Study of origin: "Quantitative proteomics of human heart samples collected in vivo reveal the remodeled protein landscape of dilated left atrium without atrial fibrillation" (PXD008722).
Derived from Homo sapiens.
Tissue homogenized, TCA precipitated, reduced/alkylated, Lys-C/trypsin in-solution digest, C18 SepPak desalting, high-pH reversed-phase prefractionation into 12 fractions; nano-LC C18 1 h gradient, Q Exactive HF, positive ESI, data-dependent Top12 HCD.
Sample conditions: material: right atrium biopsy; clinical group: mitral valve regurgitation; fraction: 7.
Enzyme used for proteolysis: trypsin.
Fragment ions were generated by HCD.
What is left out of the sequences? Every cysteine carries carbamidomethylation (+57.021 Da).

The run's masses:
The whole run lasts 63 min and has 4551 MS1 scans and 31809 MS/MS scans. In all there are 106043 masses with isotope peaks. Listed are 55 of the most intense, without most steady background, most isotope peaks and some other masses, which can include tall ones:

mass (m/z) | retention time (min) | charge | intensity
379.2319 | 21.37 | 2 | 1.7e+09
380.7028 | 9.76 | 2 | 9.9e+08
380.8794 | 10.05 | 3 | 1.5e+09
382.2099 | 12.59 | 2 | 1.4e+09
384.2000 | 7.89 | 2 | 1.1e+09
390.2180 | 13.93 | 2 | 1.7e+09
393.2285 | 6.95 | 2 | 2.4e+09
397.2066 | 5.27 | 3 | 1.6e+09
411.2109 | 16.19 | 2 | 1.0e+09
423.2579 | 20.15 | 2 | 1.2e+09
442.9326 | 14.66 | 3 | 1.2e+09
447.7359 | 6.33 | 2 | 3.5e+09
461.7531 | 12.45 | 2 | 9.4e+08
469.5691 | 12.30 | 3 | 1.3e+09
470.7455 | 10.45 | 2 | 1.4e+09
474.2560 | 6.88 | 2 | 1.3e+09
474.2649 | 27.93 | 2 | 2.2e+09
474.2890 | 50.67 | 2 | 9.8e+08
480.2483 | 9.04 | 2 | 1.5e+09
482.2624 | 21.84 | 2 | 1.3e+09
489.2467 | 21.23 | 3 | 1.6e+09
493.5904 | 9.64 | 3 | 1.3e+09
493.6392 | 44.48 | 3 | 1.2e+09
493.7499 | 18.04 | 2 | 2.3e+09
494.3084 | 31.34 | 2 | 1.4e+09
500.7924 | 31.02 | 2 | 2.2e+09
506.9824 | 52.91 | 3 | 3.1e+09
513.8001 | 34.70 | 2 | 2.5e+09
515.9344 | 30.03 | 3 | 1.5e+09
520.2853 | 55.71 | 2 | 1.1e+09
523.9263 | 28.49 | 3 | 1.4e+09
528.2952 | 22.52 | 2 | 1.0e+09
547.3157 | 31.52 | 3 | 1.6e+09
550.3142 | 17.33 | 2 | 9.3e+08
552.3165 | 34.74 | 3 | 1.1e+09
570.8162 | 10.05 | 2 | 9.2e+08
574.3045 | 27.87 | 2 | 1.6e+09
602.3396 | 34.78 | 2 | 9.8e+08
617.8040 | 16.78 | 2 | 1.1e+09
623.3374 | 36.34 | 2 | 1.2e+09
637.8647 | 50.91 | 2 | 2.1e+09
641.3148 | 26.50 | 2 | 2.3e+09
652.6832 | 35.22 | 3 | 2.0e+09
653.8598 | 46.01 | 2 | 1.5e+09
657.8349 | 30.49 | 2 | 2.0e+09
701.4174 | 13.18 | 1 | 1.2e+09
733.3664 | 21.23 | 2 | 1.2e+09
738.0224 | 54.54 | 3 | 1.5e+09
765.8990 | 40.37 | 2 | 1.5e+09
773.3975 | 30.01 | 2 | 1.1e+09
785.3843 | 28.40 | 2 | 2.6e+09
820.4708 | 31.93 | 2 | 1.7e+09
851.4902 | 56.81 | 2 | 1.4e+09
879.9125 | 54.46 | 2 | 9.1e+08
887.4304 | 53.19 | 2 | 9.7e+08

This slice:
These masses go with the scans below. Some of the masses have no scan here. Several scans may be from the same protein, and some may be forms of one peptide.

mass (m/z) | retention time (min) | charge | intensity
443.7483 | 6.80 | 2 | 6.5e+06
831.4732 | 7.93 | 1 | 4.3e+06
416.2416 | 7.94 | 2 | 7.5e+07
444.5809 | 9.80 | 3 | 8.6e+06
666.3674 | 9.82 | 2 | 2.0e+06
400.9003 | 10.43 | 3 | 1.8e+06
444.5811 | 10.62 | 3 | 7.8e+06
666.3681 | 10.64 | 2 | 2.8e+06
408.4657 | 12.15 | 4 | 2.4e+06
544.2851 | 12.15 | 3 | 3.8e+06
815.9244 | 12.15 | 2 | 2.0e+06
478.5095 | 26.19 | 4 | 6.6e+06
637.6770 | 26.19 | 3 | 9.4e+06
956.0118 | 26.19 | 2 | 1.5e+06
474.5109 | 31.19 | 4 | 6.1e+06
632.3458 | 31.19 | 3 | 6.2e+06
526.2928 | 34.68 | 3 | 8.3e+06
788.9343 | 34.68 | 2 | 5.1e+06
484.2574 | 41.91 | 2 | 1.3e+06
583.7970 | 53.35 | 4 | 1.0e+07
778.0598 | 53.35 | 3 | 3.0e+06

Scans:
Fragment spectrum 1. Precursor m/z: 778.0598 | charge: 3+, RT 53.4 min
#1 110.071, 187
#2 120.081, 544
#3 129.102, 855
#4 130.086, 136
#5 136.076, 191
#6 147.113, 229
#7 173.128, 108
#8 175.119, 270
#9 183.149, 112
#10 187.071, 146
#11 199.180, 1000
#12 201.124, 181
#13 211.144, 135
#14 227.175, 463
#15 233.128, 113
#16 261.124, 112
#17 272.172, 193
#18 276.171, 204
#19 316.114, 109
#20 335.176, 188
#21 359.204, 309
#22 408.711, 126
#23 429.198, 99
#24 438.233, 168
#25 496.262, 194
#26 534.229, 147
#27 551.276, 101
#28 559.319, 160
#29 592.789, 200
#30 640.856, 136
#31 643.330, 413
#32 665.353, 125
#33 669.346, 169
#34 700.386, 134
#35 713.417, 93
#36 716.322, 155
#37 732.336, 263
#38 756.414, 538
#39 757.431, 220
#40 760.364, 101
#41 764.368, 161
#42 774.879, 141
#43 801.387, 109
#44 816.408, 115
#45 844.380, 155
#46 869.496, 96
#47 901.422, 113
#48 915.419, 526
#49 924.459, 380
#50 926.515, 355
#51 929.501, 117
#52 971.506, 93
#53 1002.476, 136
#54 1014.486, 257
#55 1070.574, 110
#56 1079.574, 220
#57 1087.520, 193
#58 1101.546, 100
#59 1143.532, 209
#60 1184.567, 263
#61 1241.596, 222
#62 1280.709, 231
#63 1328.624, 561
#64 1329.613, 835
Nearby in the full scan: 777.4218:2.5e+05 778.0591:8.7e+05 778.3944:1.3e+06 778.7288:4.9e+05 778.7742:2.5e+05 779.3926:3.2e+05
Interpreted peaks: 175.119: y1 | 272.172: y2 | 496.262: y4 | 643.330: y5 | 756.414: y6 | 869.496: y7 | 926.515: y8 | 669.346: b5 | 335.176: b5(2+) | 816.408: b6 | 408.711: b6(2+) | 929.501: b7 | 1101.546: b9 | 551.276: b9(2+) | 732.336: b12(2+) | 1328.624: y11-H2O | 1329.613: y11-NH3 | 110.071: imm(H) | 120.081: imm(F)
Leading candidate: IRFHDFLGDSW[Dioxidation]GILFSHPR 85%
From: Peroxiredoxin-6 (PRDX6, P30041)

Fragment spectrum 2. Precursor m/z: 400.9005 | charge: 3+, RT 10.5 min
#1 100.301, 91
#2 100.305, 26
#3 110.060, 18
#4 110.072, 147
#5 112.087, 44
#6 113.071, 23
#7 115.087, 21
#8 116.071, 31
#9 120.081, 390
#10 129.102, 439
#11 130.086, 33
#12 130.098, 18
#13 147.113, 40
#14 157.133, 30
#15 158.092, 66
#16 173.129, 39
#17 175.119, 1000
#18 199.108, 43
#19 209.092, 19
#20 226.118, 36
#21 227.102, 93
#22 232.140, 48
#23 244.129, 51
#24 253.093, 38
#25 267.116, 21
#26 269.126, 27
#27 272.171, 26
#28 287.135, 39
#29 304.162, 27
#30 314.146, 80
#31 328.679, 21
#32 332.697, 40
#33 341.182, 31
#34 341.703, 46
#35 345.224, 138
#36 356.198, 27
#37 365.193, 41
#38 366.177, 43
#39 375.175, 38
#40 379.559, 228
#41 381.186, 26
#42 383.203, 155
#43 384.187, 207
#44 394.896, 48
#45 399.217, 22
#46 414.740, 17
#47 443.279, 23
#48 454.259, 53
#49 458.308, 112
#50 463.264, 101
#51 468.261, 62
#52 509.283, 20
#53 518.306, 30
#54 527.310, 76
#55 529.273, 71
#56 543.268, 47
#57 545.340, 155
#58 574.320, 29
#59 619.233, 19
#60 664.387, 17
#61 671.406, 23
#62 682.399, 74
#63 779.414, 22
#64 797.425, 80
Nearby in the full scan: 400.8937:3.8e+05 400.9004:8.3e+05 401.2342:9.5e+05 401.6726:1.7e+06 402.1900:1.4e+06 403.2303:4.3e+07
Interpreted peaks: 175.119: y1 | 232.140: y2 | 345.224: y3 | 458.308: y4 | 545.340: y5 | 682.399: y6 | 341.703: y6(2+) | 797.425: y7 | 399.217: y7(2+) | 463.264: y8(2+) | 527.310: y9(2+) | 328.679: b5(2+) | 158.092: y1-NH3 | 664.387: y6-H2O | 332.697: y6-H2O(2+) | 779.414: y7-H2O | 454.259: y8-H2O(2+) | 518.306: y9-H2O(2+) | 394.896: parent-H2O(3+) | 244.129: internal KD | 253.093: internal DH | 381.186: internal KDH | 509.283: internal KKDH | 110.072: imm(H) | 112.087: imm(R-NH3) | 120.081: imm(F)
Leading candidate: FKKDHSLLGR 99%
From: Probable E3 ubiquitin-protein ligase IRF2BPL (IRF2BPL, Q9H1B7)

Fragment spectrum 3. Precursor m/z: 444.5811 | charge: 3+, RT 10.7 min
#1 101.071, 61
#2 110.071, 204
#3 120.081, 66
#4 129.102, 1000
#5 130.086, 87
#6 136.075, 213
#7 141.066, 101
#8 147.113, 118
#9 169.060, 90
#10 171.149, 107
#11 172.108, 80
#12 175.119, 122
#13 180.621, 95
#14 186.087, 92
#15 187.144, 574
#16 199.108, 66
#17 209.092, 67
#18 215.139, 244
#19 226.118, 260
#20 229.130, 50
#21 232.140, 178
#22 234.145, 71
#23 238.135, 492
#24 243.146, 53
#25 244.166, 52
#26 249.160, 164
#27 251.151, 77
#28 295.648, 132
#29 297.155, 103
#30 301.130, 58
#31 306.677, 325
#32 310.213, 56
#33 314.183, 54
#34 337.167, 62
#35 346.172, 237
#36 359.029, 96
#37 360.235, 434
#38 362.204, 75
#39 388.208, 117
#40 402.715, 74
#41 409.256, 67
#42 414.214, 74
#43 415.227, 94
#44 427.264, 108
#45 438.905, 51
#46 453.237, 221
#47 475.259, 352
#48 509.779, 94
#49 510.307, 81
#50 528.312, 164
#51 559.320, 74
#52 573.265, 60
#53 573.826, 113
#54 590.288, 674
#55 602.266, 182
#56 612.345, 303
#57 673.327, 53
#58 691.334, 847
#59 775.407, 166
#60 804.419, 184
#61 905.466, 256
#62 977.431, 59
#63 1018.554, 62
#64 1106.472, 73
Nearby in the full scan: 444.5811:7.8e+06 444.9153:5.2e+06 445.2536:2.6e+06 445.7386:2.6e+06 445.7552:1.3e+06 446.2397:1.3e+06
Interpreted peaks: 175.119: y1 | 232.140: y2 | 360.235: y3 | 180.621: y3(2+) | 475.259: y4 | 238.135: y4(2+) | 590.288: y5 | 295.648: y5(2+) | 691.334: y6 | 346.172: y6(2+) | 804.419: y7 | 402.715: y7(2+) | 905.466: y8 | 453.237: y8(2+) | 1018.554: y9 | 509.779: y9(2+) | 573.826: y10(2+) | 186.087: b2 | 314.183: b3 | 427.264: b4 | 528.312: b5 | 172.108: y3-NH3(2+) | 229.130: y4-H2O(2+) | 573.265: y5-NH3 | 673.327: y6-H2O | 337.167: y6-H2O(2+) | 169.060: b2-NH3 | 297.155: b3-NH3 | 409.256: b4-H2O | 510.307: b5-H2O | 438.905: parent-NH3(3+) | 187.144: internal IT-CO | 215.139: internal IT | 243.146: internal NK
Leading candidate: ANKITITN[Deamidated]DKGR 99%
From: Heat shock 70 kDa protein 1A (HSPA1A, P0DMV8) (or a close relative)

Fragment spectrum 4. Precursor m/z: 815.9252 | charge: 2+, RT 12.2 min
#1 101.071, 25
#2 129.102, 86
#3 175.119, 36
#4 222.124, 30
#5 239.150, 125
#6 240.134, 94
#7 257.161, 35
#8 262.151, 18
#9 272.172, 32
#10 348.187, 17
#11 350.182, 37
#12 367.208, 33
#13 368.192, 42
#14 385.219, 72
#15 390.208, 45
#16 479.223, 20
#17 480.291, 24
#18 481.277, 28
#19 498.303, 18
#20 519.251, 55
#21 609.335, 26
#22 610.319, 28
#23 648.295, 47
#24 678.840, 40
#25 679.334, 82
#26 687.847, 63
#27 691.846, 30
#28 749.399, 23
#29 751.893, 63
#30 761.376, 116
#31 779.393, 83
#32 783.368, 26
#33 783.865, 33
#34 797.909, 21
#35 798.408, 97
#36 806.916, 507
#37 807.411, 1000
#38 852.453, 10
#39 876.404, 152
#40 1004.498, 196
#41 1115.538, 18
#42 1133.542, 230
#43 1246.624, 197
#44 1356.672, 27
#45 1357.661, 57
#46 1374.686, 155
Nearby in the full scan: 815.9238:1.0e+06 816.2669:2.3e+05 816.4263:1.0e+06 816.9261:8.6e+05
Interpreted peaks: 175.119: y1 | 262.151: y2 | 390.208: y3 | 519.251: y4 | 648.295: y5 | 761.376: y6 | 876.404: y7 | 1004.498: y8 | 1133.542: y9 | 1246.624: y10 | 1374.686: y11 | 687.847: y11(2+) | 751.893: y12(2+) | 257.161: b2 | 385.219: b3 | 498.303: b4 | 1115.538: y9-H2O | 1356.672: y11-H2O | 1357.661: y11-NH3 | 678.840: y11-H2O(2+) | 679.334: y11-NH3(2+) | 239.150: b2-H2O | 240.134: b2-NH3 | 367.208: b3-H2O | 368.192: b3-NH3 | 480.291: b4-H2O | 481.277: b4-NH3 | 609.335: b5-H2O | 610.319: b5-NH3 | 852.453: b7-H2O | 101.071: a1 | 806.916: parent-H2O(2+) | 807.411: parent-NH3(2+)
Leading candidate: QKQIEKDLEEQSR 99%
From: DCC-interacting protein 13-alpha (APPL1, Q9UKG1)

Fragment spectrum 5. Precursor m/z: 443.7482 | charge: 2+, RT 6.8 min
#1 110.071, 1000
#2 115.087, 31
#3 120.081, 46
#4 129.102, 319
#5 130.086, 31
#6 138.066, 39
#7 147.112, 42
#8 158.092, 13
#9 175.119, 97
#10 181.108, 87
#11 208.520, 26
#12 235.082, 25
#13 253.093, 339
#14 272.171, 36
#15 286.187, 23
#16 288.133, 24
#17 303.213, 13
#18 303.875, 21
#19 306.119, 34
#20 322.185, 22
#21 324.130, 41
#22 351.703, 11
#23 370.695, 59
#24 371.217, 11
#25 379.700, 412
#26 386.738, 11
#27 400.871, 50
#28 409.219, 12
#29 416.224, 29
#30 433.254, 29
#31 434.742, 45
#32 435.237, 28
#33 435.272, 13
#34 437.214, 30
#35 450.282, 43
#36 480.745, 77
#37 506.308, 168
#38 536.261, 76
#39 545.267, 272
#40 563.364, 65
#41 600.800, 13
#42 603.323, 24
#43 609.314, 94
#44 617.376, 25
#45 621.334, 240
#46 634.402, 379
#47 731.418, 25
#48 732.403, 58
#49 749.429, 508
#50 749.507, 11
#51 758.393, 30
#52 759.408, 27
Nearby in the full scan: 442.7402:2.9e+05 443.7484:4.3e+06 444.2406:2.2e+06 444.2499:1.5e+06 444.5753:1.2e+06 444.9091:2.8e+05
Interpreted peaks: 147.112: y1 | 303.213: y2 | 450.282: y3 | 563.364: y4 | 634.402: y5 | 749.429: y6 | 253.093: b2 | 324.130: b3 | 437.214: b4 | 370.695: b6(2+) | 129.102: y1-H2O | 130.086: y1-NH3 | 286.187: y2-NH3 | 433.254: y3-NH3 | 617.376: y5-NH3 | 731.418: y6-H2O | 732.403: y6-NH3 | 235.082: b2-H2O | 306.119: b3-H2O | 409.219: a4 | 434.742: parent-H2O(2+) | 435.237: parent-NH3(2+) | 110.071: imm(H) | 120.081: imm(F)
Leading candidate: HDAIFRK 99%
From: Eukaryotic translation initiation factor 4 gamma 2 (EIF4G2, P78344)

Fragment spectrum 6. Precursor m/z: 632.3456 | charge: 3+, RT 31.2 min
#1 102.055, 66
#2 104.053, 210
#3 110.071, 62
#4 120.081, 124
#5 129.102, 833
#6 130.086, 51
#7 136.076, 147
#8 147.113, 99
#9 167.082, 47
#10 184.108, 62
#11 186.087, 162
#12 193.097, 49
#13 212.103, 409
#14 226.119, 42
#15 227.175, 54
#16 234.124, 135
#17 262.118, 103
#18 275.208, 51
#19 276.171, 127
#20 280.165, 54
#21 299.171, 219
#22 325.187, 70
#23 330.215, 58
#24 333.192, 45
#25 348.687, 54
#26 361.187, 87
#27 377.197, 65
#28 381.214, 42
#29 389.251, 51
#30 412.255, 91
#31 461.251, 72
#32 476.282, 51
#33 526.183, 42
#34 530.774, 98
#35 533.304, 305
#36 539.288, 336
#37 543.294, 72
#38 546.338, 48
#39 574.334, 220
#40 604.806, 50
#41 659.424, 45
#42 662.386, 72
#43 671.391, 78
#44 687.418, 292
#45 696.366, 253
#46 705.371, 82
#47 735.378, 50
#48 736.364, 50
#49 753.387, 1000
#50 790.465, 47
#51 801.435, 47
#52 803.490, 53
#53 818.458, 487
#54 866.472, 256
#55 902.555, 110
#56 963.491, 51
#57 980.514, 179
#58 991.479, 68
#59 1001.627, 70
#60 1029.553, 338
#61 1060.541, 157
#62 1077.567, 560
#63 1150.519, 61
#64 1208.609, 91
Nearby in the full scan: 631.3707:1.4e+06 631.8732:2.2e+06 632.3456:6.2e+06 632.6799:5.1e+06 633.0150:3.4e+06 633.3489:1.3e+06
Interpreted peaks: 147.113: y1 | 275.208: y2 | 389.251: y3 | 476.282: y4 | 533.304: y5 | 696.366: y6 | 348.687: y6(2+) | 753.387: y7 | 377.197: y7(2+) | 866.472: y8 | 980.514: y9 | 1077.567: y10 | 539.288: y10(2+) | 1208.609: y11 | 604.806: y11(2+) | 276.171: b2 | 333.192: b3 | 461.251: b4 | 574.334: b5 | 687.418: b6 | 818.458: b7 | 1029.553: b9 | 129.102: y1-H2O | 130.086: y1-NH3 | 735.378: y7-H2O | 736.364: y7-NH3 | 963.491: y9-NH3 | 1060.541: y10-NH3 | 530.774: y10-NH3(2+) | 801.435: b7-NH3 | 546.338: a5 | 659.424: a6 | 790.465: a7 | 184.108: internal PN-CO | 186.087: internal GQ | 212.103: internal PN | 227.175: internal IL | 299.171: internal GQI | 325.187: internal PNI | 412.255: internal GQIL | 104.053: imm(M) | 120.081: imm(F) | 136.076: imm(Y)
Leading candidate: FKGQILMPNIGYGSNKK 99%
From: Large ribosomal subunit protein eL32 (RPL32, P62910)

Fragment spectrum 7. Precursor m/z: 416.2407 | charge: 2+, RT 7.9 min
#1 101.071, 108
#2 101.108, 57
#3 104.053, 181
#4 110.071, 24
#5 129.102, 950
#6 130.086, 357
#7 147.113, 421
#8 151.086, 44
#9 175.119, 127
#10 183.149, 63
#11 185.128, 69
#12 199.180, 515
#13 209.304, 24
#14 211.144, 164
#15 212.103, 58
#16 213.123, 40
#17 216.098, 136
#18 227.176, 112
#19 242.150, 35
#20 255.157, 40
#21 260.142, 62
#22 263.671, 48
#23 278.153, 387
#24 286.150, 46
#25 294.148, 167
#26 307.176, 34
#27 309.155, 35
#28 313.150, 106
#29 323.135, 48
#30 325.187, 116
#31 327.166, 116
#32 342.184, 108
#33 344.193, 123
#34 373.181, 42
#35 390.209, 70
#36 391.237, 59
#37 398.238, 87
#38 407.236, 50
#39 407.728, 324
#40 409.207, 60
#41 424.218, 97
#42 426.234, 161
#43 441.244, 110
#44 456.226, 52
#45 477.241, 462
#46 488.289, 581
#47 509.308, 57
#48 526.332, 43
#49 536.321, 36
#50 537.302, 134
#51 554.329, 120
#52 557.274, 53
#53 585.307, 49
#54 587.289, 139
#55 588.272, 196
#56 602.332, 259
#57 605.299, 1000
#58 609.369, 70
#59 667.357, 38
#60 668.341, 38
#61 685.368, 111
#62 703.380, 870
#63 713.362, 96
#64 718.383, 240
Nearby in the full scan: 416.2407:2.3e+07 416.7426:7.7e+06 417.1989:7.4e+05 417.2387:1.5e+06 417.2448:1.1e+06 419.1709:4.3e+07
Interpreted peaks: 147.113: y1 | 278.153: y2 | 391.237: y3 | 488.289: y4 | 602.332: y5 | 703.380: y6 | 344.193: b3 | 441.244: b4 | 554.329: b5 | 685.368: b6 | 129.102: y1-H2O | 130.086: y1-NH3 | 260.142: y2-H2O | 585.307: y5-NH3 | 213.123: b2-NH3 | 327.166: b3-NH3 | 424.218: b4-NH3 | 536.321: b5-H2O | 537.302: b5-NH3 | 667.357: b6-H2O | 668.341: b6-NH3 | 101.108: a1 | 526.332: a5 | 407.236: parent-H2O(2+) | 407.728: parent-NH3(2+) | 183.149: internal PL-CO | 211.144: internal PL | 212.103: internal NP | 216.098: internal TN | 313.150: internal TNP | 325.187: internal NPL | 342.184: internal PLM | 426.234: internal TNPL | 456.226: internal NPLM | 104.053: imm(M)
Leading candidate: KTNPLMK 99%
From: Cytochrome b (MT-CYB, P00156)

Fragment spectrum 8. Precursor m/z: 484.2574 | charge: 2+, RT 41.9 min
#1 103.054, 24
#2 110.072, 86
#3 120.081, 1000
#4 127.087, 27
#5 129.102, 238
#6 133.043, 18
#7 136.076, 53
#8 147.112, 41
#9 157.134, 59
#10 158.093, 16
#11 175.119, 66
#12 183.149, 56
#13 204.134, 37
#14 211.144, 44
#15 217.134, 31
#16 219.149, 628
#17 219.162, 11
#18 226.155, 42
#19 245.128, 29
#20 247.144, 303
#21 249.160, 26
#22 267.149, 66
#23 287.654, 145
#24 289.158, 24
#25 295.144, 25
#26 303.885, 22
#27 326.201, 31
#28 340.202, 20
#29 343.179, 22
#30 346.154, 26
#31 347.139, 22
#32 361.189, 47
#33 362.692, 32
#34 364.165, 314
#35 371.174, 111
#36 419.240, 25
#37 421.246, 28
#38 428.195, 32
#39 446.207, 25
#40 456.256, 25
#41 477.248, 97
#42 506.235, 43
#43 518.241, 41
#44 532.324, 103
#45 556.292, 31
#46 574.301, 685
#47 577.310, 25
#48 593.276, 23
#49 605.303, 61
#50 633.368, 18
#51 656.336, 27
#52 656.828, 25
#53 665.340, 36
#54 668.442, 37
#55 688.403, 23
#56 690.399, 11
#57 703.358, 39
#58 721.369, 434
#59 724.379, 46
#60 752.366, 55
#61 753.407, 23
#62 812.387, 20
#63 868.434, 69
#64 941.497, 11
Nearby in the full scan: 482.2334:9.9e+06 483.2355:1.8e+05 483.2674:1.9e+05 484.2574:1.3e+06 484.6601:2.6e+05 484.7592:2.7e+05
Interpreted peaks: 147.112: y1 | 204.134: y2 | 364.165: y3 | 477.248: y4 | 574.301: y5 | 287.654: y5(2+) | 721.369: y6 | 361.189: y6(2+) | 868.434: y7 | 247.144: b2 | 129.102: y1-H2O | 346.154: y3-H2O | 347.139: y3-NH3 | 219.149: a2 | 183.149: internal PL-CO | 211.144: internal PL | 217.134: internal FP-CO | 245.128: internal FP | 267.149: internal FF-CO | 295.144: internal FF | 371.174: internal PLC | 428.195: internal PLCG | 518.241: internal FPLC | 120.081: imm(F) | 133.043: imm(C(cam))
Leading candidate: VFFPLCGK 99%
From: Thiopurine S-methyltransferase (TPMT, P51580)

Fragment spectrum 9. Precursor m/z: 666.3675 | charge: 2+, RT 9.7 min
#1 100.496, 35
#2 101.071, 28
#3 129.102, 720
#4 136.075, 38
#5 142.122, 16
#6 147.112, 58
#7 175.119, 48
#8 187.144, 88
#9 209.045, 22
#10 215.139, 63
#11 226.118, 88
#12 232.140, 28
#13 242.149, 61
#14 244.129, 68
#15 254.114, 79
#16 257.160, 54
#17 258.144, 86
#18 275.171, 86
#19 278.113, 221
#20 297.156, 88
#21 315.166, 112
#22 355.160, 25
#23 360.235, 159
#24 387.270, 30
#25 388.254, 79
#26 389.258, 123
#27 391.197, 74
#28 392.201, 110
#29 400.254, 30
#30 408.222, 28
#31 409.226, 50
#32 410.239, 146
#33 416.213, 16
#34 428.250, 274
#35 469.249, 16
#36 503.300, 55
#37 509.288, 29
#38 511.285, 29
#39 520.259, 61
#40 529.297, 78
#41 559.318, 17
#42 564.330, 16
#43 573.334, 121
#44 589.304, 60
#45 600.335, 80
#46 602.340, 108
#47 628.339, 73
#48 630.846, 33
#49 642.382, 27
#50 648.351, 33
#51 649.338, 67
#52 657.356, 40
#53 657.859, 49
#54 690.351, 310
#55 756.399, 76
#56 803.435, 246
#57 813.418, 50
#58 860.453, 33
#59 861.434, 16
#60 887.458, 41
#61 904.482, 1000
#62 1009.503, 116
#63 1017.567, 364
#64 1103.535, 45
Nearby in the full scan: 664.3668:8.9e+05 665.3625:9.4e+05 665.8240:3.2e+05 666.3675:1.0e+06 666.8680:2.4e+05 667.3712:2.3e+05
Same neutral mass as scan 3, at another charge. A modification may sit on another residue here, which would move the fragments between the two sites. Recurring here: scan 3's y1, y2 and y3.
Interpreted peaks: 175.119: y1 | 232.140: y2 | 360.235: y3 | 589.304: y5 | 690.351: y6 | 803.435: y7 | 904.482: y8 | 1017.567: y9 | 509.288: y9(2+) | 573.334: y10(2+) | 630.846: y11(2+) | 315.166: b3 | 428.250: b4 | 529.297: b5 | 642.382: b6 | 887.458: y8-NH3 | 564.330: y10-H2O(2+) | 297.156: b3-H2O | 410.239: b4-H2O | 511.285: b5-H2O | 400.254: a4 | 657.356: parent-H2O(2+) | 657.859: parent-NH3(2+) | 187.144: internal IT-CO | 215.139: internal IT | 244.129: internal N[Deamidated]K
Leading candidate: AN[Deamidated]KITITNDKGR 99%
From: Heat shock 70 kDa protein 1A (HSPA1A, P0DMV8) (or a close relative)

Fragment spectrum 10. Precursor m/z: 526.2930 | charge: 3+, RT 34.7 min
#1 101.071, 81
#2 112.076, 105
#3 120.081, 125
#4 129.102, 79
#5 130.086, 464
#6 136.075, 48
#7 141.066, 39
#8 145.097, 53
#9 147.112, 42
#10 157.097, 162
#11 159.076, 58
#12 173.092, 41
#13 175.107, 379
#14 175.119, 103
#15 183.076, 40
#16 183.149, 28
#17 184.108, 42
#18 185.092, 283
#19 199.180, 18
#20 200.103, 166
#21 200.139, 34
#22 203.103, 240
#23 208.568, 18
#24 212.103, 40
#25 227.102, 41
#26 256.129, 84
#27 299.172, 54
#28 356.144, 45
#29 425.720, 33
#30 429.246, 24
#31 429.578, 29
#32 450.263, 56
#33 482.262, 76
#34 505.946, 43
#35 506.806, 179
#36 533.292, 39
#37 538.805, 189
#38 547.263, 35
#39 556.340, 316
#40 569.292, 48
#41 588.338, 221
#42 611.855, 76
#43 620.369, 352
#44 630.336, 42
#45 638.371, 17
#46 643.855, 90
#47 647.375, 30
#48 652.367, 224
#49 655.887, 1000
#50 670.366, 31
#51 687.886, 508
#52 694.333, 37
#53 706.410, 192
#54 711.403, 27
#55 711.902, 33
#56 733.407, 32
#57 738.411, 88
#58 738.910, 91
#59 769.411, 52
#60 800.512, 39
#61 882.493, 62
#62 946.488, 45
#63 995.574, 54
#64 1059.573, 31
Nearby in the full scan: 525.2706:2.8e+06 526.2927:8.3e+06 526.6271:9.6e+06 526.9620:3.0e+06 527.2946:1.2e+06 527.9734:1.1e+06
Interpreted peaks: 175.119: y1 | 547.263: y4 | 694.333: y5 | 425.720: y6(2+) | 482.262: y7(2+) | 538.805: y8(2+) | 588.338: y9(2+) | 652.367: y10(2+) | 687.886: y11(2+) | 738.411: y12(2+) | 203.103: b2 | 630.336: y5-CH4SO | 946.488: y7-NH3 | 450.263: y7-CH4SO(2+) | 1059.573: y8-NH3 | 506.806: y8-CH4SO(2+) | 556.340: y9-CH4SO(2+) | 620.369: y10-CH4SO(2+) | 643.855: y10-NH3(2+) | 655.887: y11-CH4SO(2+) | 706.410: y12-CH4SO(2+) | 185.092: b2-H2O | 256.129: b3-H2O | 175.107: a2 | 145.097: internal TA-CO | 173.092: internal TA | 200.103: internal AQ | 299.172: internal AQV | 101.071: imm(Q) | 120.081: imm(F) | 738.910: y12(2+) iso1
Leading candidate: TTAQVLIRFPM[Oxidation]QR 99%
From: Aldo-keto reductase family 1 member B1 (AKR1B1, P15121)

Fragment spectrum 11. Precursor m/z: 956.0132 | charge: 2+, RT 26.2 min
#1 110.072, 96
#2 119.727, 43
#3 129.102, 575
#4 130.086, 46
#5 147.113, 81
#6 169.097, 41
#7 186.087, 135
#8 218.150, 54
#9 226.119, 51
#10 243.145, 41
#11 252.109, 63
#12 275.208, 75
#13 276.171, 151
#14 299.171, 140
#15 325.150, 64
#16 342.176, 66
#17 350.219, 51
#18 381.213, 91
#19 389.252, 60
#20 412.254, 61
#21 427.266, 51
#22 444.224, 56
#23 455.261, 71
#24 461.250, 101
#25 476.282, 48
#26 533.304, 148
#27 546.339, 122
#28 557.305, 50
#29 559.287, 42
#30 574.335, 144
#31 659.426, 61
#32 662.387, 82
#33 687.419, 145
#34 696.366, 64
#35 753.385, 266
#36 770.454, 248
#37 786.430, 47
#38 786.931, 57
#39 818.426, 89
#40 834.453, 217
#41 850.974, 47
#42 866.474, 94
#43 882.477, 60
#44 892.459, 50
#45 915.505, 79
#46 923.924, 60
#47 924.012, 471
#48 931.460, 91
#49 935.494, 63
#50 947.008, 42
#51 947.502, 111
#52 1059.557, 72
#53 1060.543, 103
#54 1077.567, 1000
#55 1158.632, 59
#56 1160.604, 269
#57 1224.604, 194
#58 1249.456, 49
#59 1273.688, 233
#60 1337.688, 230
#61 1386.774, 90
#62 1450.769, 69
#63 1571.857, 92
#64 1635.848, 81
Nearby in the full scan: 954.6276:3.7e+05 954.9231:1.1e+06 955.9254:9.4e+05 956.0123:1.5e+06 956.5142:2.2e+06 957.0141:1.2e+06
Against scan 6, this peptide measures about 16.00 Da heavier. Recurring here: that scan's y2, y3, y4, y5, y6, y7, y8 and y10. Moved by the same mass: scan 6's b7 to 834.453, y11 to 1224.604.
Interpreted peaks: 147.113: y1 | 275.208: y2 | 389.252: y3 | 476.282: y4 | 533.304: y5 | 696.366: y6 | 753.385: y7 | 866.474: y8 | 1077.567: y10 | 1224.604: y11 | 1337.688: y12 | 1450.769: y13 | 1635.848: y15 | 818.426: y15(2+) | 882.477: y16(2+) | 276.171: b2 | 461.250: b4 | 574.335: b5 | 687.419: b6 | 834.453: b7 | 1158.632: b10 | 129.102: y1-H2O | 130.086: y1-NH3 | 1059.557: y10-H2O | 1060.543: y10-NH3 | 1160.604: y11-CH4SO | 1273.688: y12-CH4SO | 1386.774: y13-CH4SO | 1571.857: y15-CH4SO | 786.430: y15-CH4SO(2+) | 444.224: b4-NH3 | 557.305: b5-NH3 | 770.454: b7-CH4SO | 546.339: a5 | 659.426: a6 | 924.012: parent-CH4SO(2+) | 947.008: parent-H2O(2+) | 947.502: parent-NH3(2+) | 186.087: internal GQ | 243.145: internal NK | 299.171: internal GQI | 412.254: internal GQIL | 427.266: internal KGQI | 786.931: y15-CH4SO(2+) iso1
Leading candidate: FKGQILM[Oxidation]PNIGYGSNKK 99%
From: Large ribosomal subunit protein eL32 (RPL32, P62910)

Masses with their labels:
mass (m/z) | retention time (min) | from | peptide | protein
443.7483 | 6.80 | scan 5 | HDAIFRK | EIF4G2
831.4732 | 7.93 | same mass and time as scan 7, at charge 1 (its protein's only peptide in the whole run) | KTNPLMK | MT-CYB (rests on one peptide)
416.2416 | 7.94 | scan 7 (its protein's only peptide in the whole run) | KTNPLMK | MT-CYB (rests on one peptide)
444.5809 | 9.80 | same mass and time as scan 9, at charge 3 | AN[Deamidated]KITITNDKGR | HSPA1A (or a close relative)
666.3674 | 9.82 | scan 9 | AN[Deamidated]KITITNDKGR | HSPA1A (or a close relative)
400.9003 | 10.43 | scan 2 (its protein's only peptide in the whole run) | FKKDHSLLGR | IRF2BPL (rests on one peptide)
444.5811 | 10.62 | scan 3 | ANKITITN[Deamidated]DKGR | HSPA1A (or a close relative)
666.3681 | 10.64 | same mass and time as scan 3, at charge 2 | ANKITITN[Deamidated]DKGR | HSPA1A (or a close relative)
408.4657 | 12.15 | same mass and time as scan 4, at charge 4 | QKQIEKDLEEQSR | APPL1
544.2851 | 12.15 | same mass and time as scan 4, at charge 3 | QKQIEKDLEEQSR | APPL1
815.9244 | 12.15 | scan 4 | QKQIEKDLEEQSR | APPL1
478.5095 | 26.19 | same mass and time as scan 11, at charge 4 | FKGQILM[Oxidation]PNIGYGSNKK | RPL32
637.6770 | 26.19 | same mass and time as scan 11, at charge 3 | FKGQILM[Oxidation]PNIGYGSNKK | RPL32
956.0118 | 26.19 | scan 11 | FKGQILM[Oxidation]PNIGYGSNKK | RPL32
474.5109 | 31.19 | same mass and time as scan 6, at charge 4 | FKGQILMPNIGYGSNKK | RPL32
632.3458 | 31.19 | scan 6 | FKGQILMPNIGYGSNKK | RPL32
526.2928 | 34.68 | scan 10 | TTAQVLIRFPM[Oxidation]QR | AKR1B1
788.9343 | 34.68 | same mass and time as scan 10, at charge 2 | TTAQVLIRFPM[Oxidation]QR | AKR1B1
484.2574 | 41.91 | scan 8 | VFFPLCGK | TPMT
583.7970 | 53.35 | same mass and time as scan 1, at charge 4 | IRFHDFLGDSW[Dioxidation]GILFSHPR | PRDX6
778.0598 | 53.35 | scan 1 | IRFHDFLGDSW[Dioxidation]GILFSHPR | PRDX6